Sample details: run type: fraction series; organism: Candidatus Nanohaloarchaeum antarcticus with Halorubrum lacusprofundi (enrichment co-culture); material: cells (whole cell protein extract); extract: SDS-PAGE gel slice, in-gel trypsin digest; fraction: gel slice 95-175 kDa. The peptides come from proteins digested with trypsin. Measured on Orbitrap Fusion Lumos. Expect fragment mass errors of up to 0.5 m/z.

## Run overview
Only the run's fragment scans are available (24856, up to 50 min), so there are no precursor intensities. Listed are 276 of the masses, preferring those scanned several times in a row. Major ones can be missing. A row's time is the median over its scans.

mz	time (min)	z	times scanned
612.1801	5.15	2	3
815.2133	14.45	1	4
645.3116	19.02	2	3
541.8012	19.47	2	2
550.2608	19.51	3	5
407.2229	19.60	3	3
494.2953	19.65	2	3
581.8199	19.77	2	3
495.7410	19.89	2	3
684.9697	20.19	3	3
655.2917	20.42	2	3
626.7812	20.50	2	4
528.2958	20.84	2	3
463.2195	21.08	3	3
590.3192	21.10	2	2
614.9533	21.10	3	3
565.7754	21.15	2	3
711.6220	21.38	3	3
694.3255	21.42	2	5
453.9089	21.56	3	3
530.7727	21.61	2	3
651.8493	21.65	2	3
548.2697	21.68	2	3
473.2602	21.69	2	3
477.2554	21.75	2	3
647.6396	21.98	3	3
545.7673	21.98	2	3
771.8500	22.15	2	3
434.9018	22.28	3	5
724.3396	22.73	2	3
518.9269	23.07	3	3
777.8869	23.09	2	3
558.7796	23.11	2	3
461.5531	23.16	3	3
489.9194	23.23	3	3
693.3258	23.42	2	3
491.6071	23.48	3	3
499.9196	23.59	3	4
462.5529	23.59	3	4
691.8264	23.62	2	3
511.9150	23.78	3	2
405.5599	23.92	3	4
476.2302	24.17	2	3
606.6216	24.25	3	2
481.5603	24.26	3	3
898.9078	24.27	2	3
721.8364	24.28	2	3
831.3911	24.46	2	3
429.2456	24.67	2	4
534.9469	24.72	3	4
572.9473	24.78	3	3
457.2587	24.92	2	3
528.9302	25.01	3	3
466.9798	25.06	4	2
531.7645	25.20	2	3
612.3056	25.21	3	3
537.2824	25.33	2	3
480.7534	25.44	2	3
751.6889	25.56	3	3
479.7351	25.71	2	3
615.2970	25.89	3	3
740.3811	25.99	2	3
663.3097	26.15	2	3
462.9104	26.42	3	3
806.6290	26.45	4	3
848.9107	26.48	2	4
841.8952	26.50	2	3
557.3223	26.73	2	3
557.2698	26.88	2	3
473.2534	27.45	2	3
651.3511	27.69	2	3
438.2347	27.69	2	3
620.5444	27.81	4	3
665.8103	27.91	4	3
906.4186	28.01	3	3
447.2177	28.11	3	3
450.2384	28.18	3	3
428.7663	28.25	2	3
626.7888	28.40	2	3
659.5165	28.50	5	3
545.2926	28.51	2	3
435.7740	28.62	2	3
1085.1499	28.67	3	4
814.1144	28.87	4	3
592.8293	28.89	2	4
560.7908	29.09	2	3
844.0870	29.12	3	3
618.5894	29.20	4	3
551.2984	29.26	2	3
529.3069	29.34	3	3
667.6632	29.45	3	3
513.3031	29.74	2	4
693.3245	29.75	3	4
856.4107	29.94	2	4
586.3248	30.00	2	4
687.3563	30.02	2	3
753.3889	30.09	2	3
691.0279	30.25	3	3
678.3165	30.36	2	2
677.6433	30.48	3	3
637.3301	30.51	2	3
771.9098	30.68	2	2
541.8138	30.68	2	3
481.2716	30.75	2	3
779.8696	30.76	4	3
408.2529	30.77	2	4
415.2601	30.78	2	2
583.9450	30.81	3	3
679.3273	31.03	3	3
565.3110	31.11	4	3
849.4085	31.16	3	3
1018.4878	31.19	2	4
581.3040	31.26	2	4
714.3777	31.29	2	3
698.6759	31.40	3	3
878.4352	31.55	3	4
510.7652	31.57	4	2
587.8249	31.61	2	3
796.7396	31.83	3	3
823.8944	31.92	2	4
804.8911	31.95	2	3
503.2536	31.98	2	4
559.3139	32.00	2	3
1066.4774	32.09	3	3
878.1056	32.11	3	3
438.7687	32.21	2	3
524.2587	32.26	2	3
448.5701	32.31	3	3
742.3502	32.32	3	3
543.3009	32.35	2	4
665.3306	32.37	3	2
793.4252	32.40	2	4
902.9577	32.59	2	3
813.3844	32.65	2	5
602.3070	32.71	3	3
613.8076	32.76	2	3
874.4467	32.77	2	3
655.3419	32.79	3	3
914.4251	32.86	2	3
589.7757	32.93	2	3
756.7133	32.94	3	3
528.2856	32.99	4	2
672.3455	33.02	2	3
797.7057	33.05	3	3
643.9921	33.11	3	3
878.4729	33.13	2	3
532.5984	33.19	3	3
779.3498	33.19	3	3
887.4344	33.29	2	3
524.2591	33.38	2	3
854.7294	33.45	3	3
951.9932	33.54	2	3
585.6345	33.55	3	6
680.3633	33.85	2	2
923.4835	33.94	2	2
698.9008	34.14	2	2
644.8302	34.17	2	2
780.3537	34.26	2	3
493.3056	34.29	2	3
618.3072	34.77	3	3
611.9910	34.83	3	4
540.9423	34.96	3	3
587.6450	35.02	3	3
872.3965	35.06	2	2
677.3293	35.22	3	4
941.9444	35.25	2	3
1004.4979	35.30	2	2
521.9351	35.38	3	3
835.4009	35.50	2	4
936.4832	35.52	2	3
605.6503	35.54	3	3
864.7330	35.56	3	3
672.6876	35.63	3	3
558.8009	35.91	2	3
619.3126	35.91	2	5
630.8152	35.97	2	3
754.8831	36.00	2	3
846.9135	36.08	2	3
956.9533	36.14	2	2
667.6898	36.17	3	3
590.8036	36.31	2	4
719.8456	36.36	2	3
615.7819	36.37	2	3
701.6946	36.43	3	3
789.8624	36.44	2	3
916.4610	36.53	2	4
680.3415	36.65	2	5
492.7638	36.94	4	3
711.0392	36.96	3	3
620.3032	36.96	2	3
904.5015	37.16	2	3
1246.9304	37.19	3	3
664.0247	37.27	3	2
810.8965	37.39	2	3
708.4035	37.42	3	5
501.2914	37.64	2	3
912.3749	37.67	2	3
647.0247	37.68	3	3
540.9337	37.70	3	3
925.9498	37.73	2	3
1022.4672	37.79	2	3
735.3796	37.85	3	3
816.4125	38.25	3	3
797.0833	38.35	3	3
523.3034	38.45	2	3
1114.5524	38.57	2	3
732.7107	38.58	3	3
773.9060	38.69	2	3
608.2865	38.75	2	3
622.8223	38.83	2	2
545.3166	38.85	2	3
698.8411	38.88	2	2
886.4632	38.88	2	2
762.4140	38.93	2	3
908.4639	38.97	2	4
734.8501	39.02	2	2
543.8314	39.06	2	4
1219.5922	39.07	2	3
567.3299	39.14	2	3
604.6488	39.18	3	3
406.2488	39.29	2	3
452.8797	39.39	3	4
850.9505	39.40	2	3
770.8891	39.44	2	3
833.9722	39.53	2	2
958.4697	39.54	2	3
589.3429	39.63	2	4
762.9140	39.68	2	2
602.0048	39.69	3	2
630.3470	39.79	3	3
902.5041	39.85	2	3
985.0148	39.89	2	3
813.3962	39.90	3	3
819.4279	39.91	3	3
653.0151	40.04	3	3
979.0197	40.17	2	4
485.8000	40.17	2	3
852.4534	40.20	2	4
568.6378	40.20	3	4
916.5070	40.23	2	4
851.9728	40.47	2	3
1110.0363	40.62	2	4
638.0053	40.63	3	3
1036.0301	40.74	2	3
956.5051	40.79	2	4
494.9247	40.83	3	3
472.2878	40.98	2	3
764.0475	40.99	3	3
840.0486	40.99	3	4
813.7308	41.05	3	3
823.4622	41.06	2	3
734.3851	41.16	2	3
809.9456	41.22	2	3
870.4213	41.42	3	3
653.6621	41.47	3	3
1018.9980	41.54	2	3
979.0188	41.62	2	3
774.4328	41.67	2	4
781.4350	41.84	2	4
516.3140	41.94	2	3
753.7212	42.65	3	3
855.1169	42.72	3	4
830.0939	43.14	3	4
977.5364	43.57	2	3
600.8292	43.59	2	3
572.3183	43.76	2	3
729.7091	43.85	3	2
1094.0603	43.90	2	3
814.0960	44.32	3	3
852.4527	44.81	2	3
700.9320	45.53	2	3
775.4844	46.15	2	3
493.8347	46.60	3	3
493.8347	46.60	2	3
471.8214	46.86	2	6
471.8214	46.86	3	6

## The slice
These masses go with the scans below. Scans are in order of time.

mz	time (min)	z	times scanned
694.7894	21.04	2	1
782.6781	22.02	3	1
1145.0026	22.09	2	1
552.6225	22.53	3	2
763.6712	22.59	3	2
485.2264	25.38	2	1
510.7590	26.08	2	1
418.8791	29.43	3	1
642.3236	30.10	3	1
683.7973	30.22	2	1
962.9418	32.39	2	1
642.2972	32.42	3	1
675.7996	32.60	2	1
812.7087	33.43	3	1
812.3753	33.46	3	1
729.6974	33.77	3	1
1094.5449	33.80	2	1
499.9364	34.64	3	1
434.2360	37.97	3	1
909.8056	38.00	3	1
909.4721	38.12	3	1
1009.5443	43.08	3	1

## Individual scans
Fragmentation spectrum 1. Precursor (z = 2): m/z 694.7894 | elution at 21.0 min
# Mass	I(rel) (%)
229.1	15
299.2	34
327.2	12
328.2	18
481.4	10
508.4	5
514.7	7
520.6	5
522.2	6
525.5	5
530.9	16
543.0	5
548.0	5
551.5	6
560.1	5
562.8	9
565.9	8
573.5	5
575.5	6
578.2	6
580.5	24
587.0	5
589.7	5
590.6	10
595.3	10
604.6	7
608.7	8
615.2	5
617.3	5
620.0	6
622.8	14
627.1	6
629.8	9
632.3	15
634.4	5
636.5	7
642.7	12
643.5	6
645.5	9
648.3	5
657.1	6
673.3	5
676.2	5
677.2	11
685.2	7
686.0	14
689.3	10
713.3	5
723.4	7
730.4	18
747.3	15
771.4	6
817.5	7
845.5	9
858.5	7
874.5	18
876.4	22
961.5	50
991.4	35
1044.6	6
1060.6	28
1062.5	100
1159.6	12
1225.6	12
Peptide: YYADEDNQNTR
Posterior probability: 0.99
Fragment matches:
ion	m/z
y9	1062.5
y8	991.4
a2	299.2
y7	876.4
y6-NH3	730.4
y5	632.3
y6	747.3
precursor-H2O²⁺	686.0
b2	327.2
y10	1225.6
y7-H2O	858.5
y9-H2O	1044.6
y5-NH3	615.2

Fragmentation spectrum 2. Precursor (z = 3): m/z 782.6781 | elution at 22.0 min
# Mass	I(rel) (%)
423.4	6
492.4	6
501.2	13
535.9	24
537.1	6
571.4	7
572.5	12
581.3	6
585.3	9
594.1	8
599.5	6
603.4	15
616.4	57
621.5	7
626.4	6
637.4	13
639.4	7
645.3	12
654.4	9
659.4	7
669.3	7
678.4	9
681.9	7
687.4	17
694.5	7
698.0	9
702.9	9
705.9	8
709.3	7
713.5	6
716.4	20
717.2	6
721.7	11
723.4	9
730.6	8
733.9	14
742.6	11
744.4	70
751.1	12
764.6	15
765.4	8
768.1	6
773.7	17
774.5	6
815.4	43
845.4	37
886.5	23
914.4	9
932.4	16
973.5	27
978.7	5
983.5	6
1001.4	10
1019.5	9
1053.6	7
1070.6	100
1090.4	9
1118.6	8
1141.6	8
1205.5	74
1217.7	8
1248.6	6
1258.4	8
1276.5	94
Peptide: [+57.0215]-RGDDGSAESSADAPSAAGAPESAGR
Posterior probability: 0.30
Not ruled out: RGDD[+57.0215]GSAESSADAPSAAGAPESAGR, 0.20; RGD[+57.0215]DGSAESSADAPSAAGAPESAGR, 0.20
Fragment matches (best match):
ion	m/z
y12	1070.6
b13	1276.5
b12	1205.5
y8	744.4
y6	616.4
y9	815.4
b8	845.4
y11	973.5
y12²⁺	535.9
y10	886.5
b7	716.4
y7	687.4
b9	932.4
b12²⁺	603.4
b4	501.2
b6	645.3
y17-H2O²⁺	742.6
b10-H2O	1001.4
b11	1090.4
b9-H2O or b20²⁺	914.4
b14-H2O²⁺	678.4
b10	1019.5
y13	1141.6
y7-H2O	669.3
y13²⁺	571.4
b7 iso1	717.2
b8²⁺	423.4

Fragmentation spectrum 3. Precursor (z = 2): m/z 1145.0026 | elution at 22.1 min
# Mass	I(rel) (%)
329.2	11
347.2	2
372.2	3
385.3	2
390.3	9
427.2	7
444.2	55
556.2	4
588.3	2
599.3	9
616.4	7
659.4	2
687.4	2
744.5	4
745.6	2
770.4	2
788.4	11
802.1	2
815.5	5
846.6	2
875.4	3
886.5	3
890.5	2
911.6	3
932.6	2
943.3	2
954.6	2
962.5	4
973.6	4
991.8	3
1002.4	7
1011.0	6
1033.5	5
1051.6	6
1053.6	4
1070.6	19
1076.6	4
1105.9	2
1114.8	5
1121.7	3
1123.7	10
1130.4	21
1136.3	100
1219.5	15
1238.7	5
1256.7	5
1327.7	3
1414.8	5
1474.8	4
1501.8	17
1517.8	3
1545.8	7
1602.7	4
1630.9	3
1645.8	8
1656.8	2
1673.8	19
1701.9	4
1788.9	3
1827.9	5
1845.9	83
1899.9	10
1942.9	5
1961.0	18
Peptide: RGDDGSAESSADAPSAAGAPESAGR
Posterior probability: 0.99
Fragment matches:
ion	m/z
precursor-H2O²⁺	1136.3
y21	1845.9
b4	444.2
b12-H2O	1130.4
y12	1070.6
b19	1673.8
y22	1961.0
y17	1501.8
b13	1219.5
b8	788.4
b3	329.2
b21	1899.9
y13-H2O	1123.7
y4	390.3
y6-NH3	599.3
a19	1645.8
y6	616.4
b4-NH3	427.2
b17	1545.8
y14-H2O	1238.7
y14	1256.7
y22-H2O	1942.9
y16	1414.8
y9	815.5
y21-H2O	1827.9
b11	1033.5
y8	744.5
b10	962.5
y19	1701.9
b18	1602.7
y12-NH3	1053.6
b16	1474.8
y11	973.6
a17	1517.8
y10	886.5
b9	875.4
y15	1327.7
y18	1630.9
y20	1788.9
y7	687.4
b19-NH3	1656.8
b6	588.3
b7	659.4
b8-H2O	770.4
y8 iso1	745.6

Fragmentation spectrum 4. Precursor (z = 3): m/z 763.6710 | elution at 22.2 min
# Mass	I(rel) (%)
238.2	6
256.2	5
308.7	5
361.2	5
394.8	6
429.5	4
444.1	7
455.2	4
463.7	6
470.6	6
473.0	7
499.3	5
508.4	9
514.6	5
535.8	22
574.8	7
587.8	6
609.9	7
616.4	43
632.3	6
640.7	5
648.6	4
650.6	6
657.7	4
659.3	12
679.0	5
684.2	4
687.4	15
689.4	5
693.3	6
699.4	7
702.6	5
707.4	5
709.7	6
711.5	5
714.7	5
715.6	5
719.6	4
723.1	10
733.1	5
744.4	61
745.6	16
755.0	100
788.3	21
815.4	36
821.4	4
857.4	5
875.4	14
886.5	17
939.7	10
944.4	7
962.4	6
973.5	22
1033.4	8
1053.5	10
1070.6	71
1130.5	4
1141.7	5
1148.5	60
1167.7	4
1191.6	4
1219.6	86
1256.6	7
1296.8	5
Same neutral mass as scan 3, at another charge and at about the same time. The peaks in common include that scan's y6, y7, y8, y9, y10, y11, y12 and y14.
Peptide: RGDDGSAESSADAPSAAGAPESAGR
Posterior probability: 0.99
Fragment matches:
ion	m/z
b13	1219.6
y12	1070.6
y8	744.4
b12	1148.5
y6	616.4
y9	815.4
y12²⁺	535.8
y11	973.5
b8	788.3
y10	886.5
y8 iso1	745.6
y7	687.4
b9	875.4
b7	659.3
y12-NH3	1053.5
b11-H2O²⁺	508.4
b11	1033.4
b12²⁺	574.8
b10-H2O	944.4
y14	1256.6
b10	962.4
b8²⁺	394.8
b9-H2O	857.4
y6²⁺	308.7
y13	1141.7
b12-H2O	1130.5

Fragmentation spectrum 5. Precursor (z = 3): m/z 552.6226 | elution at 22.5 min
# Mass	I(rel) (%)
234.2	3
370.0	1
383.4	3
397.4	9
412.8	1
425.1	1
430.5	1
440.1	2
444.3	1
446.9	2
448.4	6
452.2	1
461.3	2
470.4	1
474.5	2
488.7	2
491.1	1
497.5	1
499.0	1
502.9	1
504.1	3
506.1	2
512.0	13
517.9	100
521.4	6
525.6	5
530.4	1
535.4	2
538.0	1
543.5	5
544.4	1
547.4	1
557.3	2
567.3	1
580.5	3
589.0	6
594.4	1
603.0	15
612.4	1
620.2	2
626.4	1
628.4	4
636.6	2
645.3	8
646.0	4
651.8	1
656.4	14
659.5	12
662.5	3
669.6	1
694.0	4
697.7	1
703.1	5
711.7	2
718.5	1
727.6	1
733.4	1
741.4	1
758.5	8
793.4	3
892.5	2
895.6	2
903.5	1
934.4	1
Peptide: no confident match

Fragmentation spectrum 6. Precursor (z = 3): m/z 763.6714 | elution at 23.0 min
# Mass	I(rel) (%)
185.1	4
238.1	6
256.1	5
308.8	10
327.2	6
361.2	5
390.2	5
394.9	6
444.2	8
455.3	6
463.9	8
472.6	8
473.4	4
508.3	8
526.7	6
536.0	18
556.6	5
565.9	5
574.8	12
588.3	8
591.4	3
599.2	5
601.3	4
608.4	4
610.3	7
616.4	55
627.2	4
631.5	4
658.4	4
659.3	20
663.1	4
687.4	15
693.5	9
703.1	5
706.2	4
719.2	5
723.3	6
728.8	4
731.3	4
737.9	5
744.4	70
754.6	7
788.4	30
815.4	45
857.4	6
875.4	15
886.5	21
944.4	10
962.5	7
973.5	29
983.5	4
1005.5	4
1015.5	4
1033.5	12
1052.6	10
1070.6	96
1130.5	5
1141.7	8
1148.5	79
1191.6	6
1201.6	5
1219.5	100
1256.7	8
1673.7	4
Same precursor as scan 4. Recurring here: scan 4's y8, y9, y10, y11, y12, y12²⁺, y13 and y14.
Peptide: RGDDGSAESSADAPSAAGAPESAGR
Posterior probability: 0.99
Fragment matches:
ion	m/z
b13	1219.5
y12	1070.6
b12	1148.5
y8	744.4
y6	616.4
y9	815.4
b8	788.4
y11	973.5
y10	886.5
b7	659.3
y12²⁺	536.0
b9	875.4
y7	687.4
b11	1033.5
b12²⁺	574.8
b10-H2O	944.4
y6²⁺	308.8
y12-H2O	1052.6
b15-H2O²⁺	693.5
b6	588.3
b4	444.2
y14	1256.7
b11-H2O²⁺	508.3
y13	1141.7
b10	962.5
b13²⁺	610.3
b9-H2O	857.4
b8²⁺	394.9
b12-H2O	1130.5
y4	390.2
b16²⁺	737.9
b12-H2O²⁺	565.9
b13-H2O	1201.6
b13-H2O²⁺	601.3
a11	1005.5
b19	1673.7
b11-H2O	1015.5

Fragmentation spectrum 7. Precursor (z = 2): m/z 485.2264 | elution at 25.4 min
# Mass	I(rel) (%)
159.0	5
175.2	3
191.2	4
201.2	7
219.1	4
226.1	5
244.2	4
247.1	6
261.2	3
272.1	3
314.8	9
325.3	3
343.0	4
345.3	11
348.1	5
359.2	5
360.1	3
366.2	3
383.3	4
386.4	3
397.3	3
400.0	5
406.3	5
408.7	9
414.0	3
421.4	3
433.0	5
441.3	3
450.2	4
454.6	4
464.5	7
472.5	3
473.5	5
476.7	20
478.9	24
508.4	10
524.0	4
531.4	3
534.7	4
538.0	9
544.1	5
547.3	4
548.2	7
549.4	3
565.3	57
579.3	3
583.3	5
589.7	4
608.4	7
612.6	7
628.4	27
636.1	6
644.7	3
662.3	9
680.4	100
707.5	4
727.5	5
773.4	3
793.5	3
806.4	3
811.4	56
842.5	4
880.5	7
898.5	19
Peptide: ASMDGYAVR
Posterior probability: 0.99
Fragment matches:
ion	m/z
y6	680.4
y5	565.3
y7	811.4
y8	898.5
y3	345.3
y4	508.4
y8-H2O	880.5
y7-H2O	793.5
b3-H2O	272.1
y1	175.2

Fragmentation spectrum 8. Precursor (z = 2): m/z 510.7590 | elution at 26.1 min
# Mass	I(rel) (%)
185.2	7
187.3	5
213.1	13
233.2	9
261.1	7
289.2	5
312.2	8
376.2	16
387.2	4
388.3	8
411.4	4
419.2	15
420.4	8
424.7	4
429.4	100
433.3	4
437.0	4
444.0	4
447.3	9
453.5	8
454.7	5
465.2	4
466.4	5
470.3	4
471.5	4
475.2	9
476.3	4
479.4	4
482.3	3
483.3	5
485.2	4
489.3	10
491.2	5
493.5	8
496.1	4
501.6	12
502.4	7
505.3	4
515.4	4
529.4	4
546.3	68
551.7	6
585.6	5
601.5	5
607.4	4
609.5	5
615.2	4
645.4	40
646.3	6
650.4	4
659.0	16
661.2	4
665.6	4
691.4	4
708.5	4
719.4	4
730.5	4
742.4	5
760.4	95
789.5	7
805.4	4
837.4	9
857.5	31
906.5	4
Peptide: YPDVGTVGGR
Posterior probability: 0.99
Fragment matches:
ion	m/z
y9²⁺	429.4
y8	760.4
y6	546.3
y7	645.4
y9	857.5
b3	376.2
precursor-H2O²⁺	501.6
y5	489.3
a4	447.3
b4	475.2
a2	233.2
y4	388.3
b2	261.1
b8	789.5
y7 iso1	646.3
y3	289.2
y8-H2O	742.4
b6-H2O	615.2
b4 iso1	476.3

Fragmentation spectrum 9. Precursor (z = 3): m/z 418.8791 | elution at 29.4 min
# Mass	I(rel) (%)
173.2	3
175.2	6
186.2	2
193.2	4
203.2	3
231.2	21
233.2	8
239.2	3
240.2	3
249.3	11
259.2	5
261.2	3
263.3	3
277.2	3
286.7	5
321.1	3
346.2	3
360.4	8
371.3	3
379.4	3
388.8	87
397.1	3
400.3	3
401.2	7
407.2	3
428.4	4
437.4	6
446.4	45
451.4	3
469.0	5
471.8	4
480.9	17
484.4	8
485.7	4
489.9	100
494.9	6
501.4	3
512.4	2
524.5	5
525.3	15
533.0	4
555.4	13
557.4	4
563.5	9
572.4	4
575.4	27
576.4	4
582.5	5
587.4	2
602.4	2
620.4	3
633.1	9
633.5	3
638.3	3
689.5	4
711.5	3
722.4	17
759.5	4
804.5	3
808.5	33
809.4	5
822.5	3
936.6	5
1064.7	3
Peptide: EFSDGFAGLRR
Posterior probability: 0.99
Fragment matches:
ion	m/z
y9²⁺	489.9
y7²⁺	388.8
y8²⁺	446.4
y9-H2O²⁺	480.9
a2	249.3
y10²⁺	563.5
y6²⁺	360.4
y1	175.2
y5²⁺	286.7
y5	572.4
y4	501.4
b3-H2O	346.2
b2	277.2

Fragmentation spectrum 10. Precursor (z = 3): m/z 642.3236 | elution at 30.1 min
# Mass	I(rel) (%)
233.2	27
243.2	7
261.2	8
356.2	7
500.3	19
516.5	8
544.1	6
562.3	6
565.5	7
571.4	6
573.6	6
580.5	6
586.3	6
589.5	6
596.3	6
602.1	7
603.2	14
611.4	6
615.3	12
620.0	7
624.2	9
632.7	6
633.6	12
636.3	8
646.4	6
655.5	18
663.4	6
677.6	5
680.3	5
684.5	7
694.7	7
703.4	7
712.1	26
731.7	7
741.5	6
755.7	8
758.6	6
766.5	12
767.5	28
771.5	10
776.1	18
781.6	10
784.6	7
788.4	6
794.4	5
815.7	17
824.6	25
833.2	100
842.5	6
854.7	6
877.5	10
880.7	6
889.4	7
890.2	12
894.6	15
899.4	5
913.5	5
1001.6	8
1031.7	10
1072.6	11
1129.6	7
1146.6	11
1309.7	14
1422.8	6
Peptide: FINQLYDHQYGAQSLK
Posterior probability: 0.99
Fragment matches:
ion	m/z
y14²⁺	833.2
a2	233.2
y12²⁺	712.1
b14-H2O²⁺ or y14-NH3²⁺	824.6
y13²⁺	776.1
y11²⁺	655.5
y8 or b7	894.6
y11	1309.7
y7	766.5
b15²⁺	890.2
y10	1146.6
y8-NH3 or b7-NH3	877.5
y9 or b8	1031.7
y9²⁺ or b8²⁺	516.5
b2	261.2
y15²⁺	889.4
y10-NH3	1129.6
b9²⁺	580.5
y6-NH3	586.3
y11-H2O²⁺	646.4
b9-H2O²⁺	571.4
y12	1422.8

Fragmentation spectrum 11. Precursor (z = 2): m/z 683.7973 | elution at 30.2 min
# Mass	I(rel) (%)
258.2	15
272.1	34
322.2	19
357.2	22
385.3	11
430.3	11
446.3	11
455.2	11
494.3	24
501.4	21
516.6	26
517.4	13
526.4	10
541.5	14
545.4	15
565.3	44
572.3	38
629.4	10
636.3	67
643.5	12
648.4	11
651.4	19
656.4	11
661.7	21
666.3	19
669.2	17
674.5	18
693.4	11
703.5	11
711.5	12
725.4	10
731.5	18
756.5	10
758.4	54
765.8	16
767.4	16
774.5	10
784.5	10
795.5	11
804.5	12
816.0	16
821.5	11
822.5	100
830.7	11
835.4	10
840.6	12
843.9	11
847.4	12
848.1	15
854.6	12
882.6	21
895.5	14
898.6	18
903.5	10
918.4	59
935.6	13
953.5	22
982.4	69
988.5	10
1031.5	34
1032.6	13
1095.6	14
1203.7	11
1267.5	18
Peptide: VGDLC[+57.0215]WAAGDM[+15.9949]R
Posterior probability: 0.99
Fragment matches:
ion	m/z
y7	822.5
y8	982.4
y6	636.3
y5	565.3
b3	272.1
y4	494.3
a4	357.2
y2	322.2
y11	1267.5
b6	731.5
b5	545.4
y9	1095.6
b4	385.3
b7-H2O	784.5

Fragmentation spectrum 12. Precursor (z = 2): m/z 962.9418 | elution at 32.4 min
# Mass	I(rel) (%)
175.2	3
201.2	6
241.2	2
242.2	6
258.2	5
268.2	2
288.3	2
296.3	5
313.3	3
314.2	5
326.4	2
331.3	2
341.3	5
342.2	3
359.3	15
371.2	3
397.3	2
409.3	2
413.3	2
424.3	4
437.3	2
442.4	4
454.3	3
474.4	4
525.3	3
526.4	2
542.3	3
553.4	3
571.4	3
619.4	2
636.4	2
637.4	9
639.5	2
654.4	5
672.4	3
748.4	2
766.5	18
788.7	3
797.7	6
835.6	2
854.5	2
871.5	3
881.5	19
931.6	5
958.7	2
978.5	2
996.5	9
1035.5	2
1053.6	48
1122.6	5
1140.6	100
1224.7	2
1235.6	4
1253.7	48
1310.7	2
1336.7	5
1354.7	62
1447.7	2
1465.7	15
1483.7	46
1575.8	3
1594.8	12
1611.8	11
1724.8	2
Peptide: EALQETLSGDDEYDALR
Posterior probability: 0.99
Fragment matches:
ion	m/z
y10	1140.6
y12	1354.7
y11	1253.7
y9	1053.6
y13	1483.7
y7	881.5
y6	766.5
y3	359.3
y13-H2O	1465.7
y14-NH3	1594.8
y14	1611.8
y5	637.4
y8	996.5
b2	201.2
y12-H2O	1336.7
y10-H2O	1122.6
y3-H2O	341.3
b6-H2O	654.4
b3-H2O	296.3
b3	314.2
b4-H2O	424.3
y4	474.4
y11-H2O	1235.6
b4	442.4
b5-H2O	553.4
y1	175.2
b5	571.4
b6	672.4
y6-H2O	748.4
y15	1724.8
y8-H2O	978.5
b8-H2O	854.5
y2	288.3
y9-H2O	1035.5
y5-H2O	619.4

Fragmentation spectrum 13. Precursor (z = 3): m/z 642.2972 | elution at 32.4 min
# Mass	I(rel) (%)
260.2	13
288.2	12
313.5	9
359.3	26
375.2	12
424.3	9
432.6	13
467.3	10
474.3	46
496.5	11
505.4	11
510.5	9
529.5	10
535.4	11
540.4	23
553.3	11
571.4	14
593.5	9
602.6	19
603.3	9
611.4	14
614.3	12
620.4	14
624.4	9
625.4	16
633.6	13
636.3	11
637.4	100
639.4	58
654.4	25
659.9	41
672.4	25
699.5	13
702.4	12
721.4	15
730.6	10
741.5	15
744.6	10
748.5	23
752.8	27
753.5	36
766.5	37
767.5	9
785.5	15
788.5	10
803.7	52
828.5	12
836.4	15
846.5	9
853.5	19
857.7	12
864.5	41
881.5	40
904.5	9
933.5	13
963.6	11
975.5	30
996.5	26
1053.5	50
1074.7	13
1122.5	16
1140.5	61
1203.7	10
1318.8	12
Same neutral mass as scan 12, at another charge and at about the same time. Recurring here: scan 12's y3, y4, y5, y6, y7, y8, y9 and y10.
Peptide: EALQETLSGDDEYDALR
Posterior probability: 0.99
Fragment matches:
ion	m/z
y5	637.4
y10	1140.5
y9	1053.5
y4	474.3
y7-NH3	864.5
y7	881.5
y6	766.5
y8	996.5
y3	359.3
b6-H2O	654.4
b6	672.4
y6-H2O	748.5
y10-H2O	1122.5
b7	785.5
y5-NH3	620.4
b5	571.4
y2	288.2
b5-H2O	553.3
b4-H2O	424.3

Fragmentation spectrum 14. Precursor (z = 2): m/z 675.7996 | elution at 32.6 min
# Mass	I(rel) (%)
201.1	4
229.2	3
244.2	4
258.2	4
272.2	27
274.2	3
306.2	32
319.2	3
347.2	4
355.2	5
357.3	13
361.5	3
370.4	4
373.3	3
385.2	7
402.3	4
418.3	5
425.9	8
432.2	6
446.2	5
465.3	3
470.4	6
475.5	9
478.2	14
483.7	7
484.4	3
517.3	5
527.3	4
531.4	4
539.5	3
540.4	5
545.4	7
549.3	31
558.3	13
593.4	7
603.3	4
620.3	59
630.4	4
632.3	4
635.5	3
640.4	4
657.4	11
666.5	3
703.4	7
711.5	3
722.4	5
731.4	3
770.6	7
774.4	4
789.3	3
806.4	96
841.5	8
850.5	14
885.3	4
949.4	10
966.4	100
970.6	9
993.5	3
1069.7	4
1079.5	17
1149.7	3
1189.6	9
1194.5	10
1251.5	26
Compared with scan 11, the neutral mass is about 16.00 Da lighter. Shared peaks include scan 11's b3, b4, b5 and b6. Shifted by that mass: that scan's y2 to 306.2, y4 to 478.2, y5 to 549.3, y6 to 620.3, y7 to 806.4.
Peptide: VGDLC[+57.0215]WAAGDMR
Posterior probability: 0.99
Fragment matches:
ion	m/z
y8	966.4
y7	806.4
y6	620.3
y2	306.2
y5	549.3
b3	272.2
y11	1251.5
y9	1079.5
y4	478.2
a4	357.3
y10	1194.5
y8-NH3	949.4
b5	545.4
b4	385.2
a6	703.4
y9²⁺	540.4
a5	517.3
y6-NH3	603.3
a7	774.4
a3	244.2
b5-H2O	527.3
b6	731.4
y7-NH3	789.3

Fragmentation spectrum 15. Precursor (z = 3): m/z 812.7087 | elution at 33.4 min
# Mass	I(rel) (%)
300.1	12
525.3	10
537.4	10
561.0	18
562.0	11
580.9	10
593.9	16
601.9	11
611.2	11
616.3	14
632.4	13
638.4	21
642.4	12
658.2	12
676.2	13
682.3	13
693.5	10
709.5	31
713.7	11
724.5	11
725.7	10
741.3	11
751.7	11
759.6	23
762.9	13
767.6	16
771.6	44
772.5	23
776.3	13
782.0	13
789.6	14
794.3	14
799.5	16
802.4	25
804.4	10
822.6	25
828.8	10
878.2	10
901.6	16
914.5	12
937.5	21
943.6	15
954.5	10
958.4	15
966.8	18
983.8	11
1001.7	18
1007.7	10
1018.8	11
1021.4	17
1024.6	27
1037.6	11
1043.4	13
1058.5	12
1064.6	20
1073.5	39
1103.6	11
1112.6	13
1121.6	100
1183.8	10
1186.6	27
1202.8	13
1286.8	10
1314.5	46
Peptide: DGVTFHN[+0.9840]GDELQPSDIAYSVNR isolated at M+1
Posterior probability: 0.90
Fragment matches:
ion	m/z
y10	1121.6
b12	1314.5
b10	1073.5
y6	709.5
b11	1186.6
y9	1024.6
y7	822.6
y8	937.5
y5	638.4
b11²⁺	593.9
y10-H2O	1103.6
b10²⁺	537.4

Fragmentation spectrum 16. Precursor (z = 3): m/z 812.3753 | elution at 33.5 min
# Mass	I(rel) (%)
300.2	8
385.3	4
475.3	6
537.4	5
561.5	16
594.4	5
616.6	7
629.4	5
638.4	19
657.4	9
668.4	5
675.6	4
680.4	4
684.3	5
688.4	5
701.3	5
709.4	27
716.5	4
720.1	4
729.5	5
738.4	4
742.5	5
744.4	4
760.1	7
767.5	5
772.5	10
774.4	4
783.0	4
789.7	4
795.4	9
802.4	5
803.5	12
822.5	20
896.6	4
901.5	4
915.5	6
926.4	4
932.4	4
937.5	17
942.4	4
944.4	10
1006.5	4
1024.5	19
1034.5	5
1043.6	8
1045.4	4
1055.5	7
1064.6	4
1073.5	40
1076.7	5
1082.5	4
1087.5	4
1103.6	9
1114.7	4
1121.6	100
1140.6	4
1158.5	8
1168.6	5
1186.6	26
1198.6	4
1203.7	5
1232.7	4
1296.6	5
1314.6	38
Peptide: DGVTFHN[+0.9840]GDELQPSDIAYSVNR
Posterior probability: 0.95
Fragment matches:
ion	m/z
y10	1121.6
b10	1073.5
b12	1314.6
y6	709.4
b11	1186.6
y7	822.5
y9	1024.5
y5	638.4
y8	937.5
y10²⁺	561.5
b7	772.5
b9	944.4
b6	657.4
y10-H2O	1103.6
y14-NH3²⁺ or y14-H2O²⁺	795.4
b10-H2O	1055.5
y4	475.3
b12-H2O	1296.6
b10²⁺	537.4
y11-NH3	1232.7
b9-H2O	926.4
a10	1045.4
a7	744.4
y19²⁺	1082.5
y9-H2O	1006.5

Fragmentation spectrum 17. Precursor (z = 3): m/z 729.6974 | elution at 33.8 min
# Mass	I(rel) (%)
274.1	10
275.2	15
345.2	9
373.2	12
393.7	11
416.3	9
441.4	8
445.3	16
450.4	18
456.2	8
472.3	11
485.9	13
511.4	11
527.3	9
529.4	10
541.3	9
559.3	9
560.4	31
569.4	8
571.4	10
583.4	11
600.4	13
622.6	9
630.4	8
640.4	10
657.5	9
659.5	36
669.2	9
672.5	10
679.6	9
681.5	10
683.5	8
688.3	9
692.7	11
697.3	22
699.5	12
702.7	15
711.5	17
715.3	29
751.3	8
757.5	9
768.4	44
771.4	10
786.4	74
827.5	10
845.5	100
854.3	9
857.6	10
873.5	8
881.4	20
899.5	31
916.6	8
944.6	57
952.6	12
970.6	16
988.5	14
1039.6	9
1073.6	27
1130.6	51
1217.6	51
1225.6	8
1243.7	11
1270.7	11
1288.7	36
Peptide: QLETGADAIASGEVDAVDAVGAK
Posterior probability: 0.99
Fragment matches:
ion	m/z
y9	845.5
b8	786.4
y10	944.6
y12	1130.6
y13	1217.6
b8-H2O	768.4
y14	1288.7
y7	659.5
b9	899.5
y6	560.4
b7	715.3
y11	1073.6
b7-H2O	697.3
b10	970.6
y5	445.3
y3	275.2
b6	600.4
b10-H2O	952.6
b4	472.3
b6-NH3	583.4
b13	1243.7
b5 or b11²⁺	529.4
y9-H2O	827.5
b11-H2O	1039.6
b13²⁺	622.6
b13-H2O	1225.6

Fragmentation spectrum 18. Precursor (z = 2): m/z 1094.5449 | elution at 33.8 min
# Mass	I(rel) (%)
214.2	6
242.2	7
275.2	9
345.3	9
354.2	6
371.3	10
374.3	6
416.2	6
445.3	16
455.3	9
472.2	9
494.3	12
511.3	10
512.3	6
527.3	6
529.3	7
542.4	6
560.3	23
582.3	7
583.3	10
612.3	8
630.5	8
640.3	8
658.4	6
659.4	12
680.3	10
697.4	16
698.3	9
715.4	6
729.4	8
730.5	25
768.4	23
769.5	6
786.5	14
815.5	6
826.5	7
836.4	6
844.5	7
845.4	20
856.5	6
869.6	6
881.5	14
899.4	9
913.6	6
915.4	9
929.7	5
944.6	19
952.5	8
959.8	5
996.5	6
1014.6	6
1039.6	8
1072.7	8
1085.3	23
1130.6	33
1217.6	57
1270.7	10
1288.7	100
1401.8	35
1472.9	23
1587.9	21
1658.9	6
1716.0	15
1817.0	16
Peptide: QLETGADAIASGEVDAVDAVGAK isolated at M+1
Posterior probability: 0.99
Fragment matches:
ion	m/z
y14	1288.7
y13	1217.6
y15	1401.8
y12	1130.6
y8	730.5
b8-H2O	768.4
y6	560.3
y16	1472.9
precursor-H2O²⁺	1085.3
y17	1587.9
y9	845.4
y10	944.6
y20	1817.0
y5	445.3
b7-H2O	697.4
y19	1716.0
b9-H2O	881.5
b8	786.5
y7	659.4
b5-H2O	511.3
y14-H2O	1270.7
b6-NH3	583.3
b3	371.3
b9	899.4
y3	275.2
b4	472.2
b4-NH3	455.3
b10-H2O	952.5
b11-H2O	1039.6
b5	529.3
b6-H2O	582.3
b2	242.2
y18	1658.9
b3-NH3	354.2
y4	374.3
y6-H2O	542.4
b7	715.4
a2	214.2

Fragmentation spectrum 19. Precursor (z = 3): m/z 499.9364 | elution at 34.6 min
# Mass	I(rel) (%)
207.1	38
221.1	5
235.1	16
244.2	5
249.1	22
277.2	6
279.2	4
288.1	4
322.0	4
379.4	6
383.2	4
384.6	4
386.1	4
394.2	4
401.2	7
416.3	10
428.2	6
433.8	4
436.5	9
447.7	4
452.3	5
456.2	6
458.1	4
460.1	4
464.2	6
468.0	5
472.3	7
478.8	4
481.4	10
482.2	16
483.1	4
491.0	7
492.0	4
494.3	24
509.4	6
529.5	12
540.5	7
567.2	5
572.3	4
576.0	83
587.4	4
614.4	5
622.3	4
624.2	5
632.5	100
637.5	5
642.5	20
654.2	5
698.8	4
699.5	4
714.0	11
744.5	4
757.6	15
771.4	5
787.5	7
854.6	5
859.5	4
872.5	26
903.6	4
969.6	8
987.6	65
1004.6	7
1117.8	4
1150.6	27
Peptide: AYLYDDDLLRLK
Posterior probability: 0.99
Fragment matches:
ion	m/z
y10²⁺	632.5
y9²⁺	576.0
y8	987.6
a2	207.1
y9	1150.6
y7	872.5
y5	642.5
b2	235.1
y6	757.6
y4	529.5
y11²⁺	714.0
y3	416.3
y7²⁺	436.5
b8 or y8-H2O	969.6
y6²⁺	379.4

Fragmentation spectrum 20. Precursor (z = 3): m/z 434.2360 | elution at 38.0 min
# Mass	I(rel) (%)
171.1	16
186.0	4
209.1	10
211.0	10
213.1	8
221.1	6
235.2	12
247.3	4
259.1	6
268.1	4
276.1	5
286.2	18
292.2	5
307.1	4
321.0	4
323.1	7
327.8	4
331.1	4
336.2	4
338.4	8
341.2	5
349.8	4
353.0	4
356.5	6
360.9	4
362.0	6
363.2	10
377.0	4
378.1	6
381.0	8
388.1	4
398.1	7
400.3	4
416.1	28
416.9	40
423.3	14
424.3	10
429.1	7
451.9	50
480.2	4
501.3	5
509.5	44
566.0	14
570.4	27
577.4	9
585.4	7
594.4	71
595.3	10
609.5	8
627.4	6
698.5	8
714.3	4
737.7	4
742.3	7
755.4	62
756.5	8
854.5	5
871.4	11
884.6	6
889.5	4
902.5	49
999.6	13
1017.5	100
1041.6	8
Peptide: LGIDFGKFFEK
Posterior probability: 0.99
Fragment matches:
ion	m/z
y8	1017.5
y10²⁺	594.4
y6	755.4
y7²⁺	451.9
y7	902.5
y8²⁺	509.5
y4	570.4
b2	171.1
y3	423.3
y9²⁺	566.0
y8-H2O	999.6
y5	698.5
y6 iso1	756.5
y2-NH3	259.1
y2	276.1
y5²⁺	349.8

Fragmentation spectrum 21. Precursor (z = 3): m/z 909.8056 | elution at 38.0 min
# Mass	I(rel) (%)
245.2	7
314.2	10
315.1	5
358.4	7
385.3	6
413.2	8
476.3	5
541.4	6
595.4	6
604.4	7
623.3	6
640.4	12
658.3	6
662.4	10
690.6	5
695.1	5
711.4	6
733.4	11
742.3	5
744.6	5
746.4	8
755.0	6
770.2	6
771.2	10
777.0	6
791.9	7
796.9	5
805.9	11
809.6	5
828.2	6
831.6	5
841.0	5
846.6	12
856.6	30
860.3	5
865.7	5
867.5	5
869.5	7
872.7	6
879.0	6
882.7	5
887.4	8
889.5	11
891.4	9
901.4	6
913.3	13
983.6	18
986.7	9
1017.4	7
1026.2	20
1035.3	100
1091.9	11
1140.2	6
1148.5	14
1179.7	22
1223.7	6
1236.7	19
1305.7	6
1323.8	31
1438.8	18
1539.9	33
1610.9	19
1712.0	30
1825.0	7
Peptide: ETTVNLPFITATDSGPVHLEQSITR isolated at M+1
Posterior probability: 0.99
Fragment matches:
ion	m/z
y19²⁺	1035.3
y14	1539.9
y12	1323.8
y16	1712.0
y16²⁺	856.6
y10	1179.7
y19-H2O²⁺	1026.2
y15	1610.9
y11	1236.7
y8	983.6
y13	1438.8
y21²⁺	1148.5
y17²⁺	913.3
y7	846.6
b6-H2O	640.4
y6	733.4
y15²⁺	805.9
y20²⁺	1091.9
b3-H2O	314.2
y12²⁺	662.4
y18²⁺	986.7
b4-H2O	413.2
y5	604.4
y17	1825.0
b17²⁺	872.7
y12-H2O	1305.7
b6	658.3
y4	476.3

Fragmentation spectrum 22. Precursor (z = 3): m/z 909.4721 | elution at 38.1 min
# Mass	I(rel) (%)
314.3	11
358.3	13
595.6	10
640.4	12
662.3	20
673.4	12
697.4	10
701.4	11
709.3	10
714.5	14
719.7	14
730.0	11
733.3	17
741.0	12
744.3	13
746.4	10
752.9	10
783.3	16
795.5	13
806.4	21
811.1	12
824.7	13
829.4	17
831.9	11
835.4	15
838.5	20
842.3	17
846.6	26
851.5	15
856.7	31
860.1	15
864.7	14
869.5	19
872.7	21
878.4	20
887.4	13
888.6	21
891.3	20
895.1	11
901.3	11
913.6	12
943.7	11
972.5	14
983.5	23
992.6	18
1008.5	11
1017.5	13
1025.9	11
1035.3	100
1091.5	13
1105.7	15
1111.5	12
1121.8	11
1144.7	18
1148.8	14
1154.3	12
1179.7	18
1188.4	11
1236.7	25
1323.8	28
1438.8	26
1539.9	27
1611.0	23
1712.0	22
Peptide: ETTVNLPFITATDSGPVHLEQSITR
Posterior probability: 0.99
Fragment matches:
ion	m/z
y19²⁺	1035.3
y16²⁺	856.7
y12	1323.8
y14	1539.9
y7	846.6
y13	1438.8
y11	1236.7
y15	1611.0
y8	983.5
y16	1712.0
b17²⁺	872.7
y12²⁺	662.3
y10	1179.7
y6	733.3
y21²⁺	1148.8
y20²⁺	1091.5
b6-H2O	640.4
b3-H2O	314.3

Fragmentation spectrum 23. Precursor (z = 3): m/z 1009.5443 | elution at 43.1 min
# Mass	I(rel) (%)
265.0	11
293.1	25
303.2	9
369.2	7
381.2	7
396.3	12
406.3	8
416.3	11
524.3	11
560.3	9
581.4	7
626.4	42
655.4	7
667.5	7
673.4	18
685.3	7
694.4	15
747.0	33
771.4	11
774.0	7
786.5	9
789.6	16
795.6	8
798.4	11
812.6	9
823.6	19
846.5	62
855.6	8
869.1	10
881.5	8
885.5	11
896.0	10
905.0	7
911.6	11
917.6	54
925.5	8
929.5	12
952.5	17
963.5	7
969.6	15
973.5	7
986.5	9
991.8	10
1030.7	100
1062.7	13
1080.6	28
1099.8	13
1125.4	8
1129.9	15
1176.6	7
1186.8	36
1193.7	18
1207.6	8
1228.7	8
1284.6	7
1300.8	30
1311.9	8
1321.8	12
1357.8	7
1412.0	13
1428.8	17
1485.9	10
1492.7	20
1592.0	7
Peptide: EYIPAVQQGIEEQLQNGVLAGYPILGVK
Posterior probability: 0.99
Fragment matches:
ion	m/z
y10	1030.7
y8	846.5
y9	917.6
y6	626.4
y12	1186.8
y13	1300.8
b2	293.1
b6	673.4
y14	1428.8
y7	789.6
y11	1129.9
b8	929.5
b8-H2O	911.6
y4	416.3
b13	1485.9
y3	303.2
b9	986.5
b11	1228.7
b3	406.3
b12	1357.8
b6-H2O	655.4

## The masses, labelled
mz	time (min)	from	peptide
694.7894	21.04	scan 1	YYADEDNQNTR
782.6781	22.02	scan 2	[+57.0215]-RGDDGSAESSADAPSAAGAPESAGR (only a guess)
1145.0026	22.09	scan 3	RGDDGSAESSADAPSAAGAPESAGR
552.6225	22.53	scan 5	no label
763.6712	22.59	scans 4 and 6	RGDDGSAESSADAPSAAGAPESAGR
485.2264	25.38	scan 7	ASMDGYAVR
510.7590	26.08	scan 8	YPDVGTVGGR
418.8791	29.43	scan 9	EFSDGFAGLRR
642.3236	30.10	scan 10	FINQLYDHQYGAQSLK
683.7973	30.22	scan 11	VGDLC[+57.0215]WAAGDM[+15.9949]R
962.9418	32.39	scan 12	EALQETLSGDDEYDALR
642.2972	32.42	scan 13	EALQETLSGDDEYDALR
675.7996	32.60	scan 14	VGDLC[+57.0215]WAAGDMR
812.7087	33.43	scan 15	DGVTFHN[+0.9840]GDELQPSDIAYSVNR isolated at M+1
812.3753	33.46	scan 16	DGVTFHN[+0.9840]GDELQPSDIAYSVNR
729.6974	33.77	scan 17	QLETGADAIASGEVDAVDAVGAK
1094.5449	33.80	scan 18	QLETGADAIASGEVDAVDAVGAK isolated at M+1
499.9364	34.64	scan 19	AYLYDDDLLRLK
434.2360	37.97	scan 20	LGIDFGKFFEK
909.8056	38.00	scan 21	ETTVNLPFITATDSGPVHLEQSITR isolated at M+1
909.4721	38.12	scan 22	ETTVNLPFITATDSGPVHLEQSITR
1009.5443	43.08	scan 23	EYIPAVQQGIEEQLQNGVLAGYPILGVK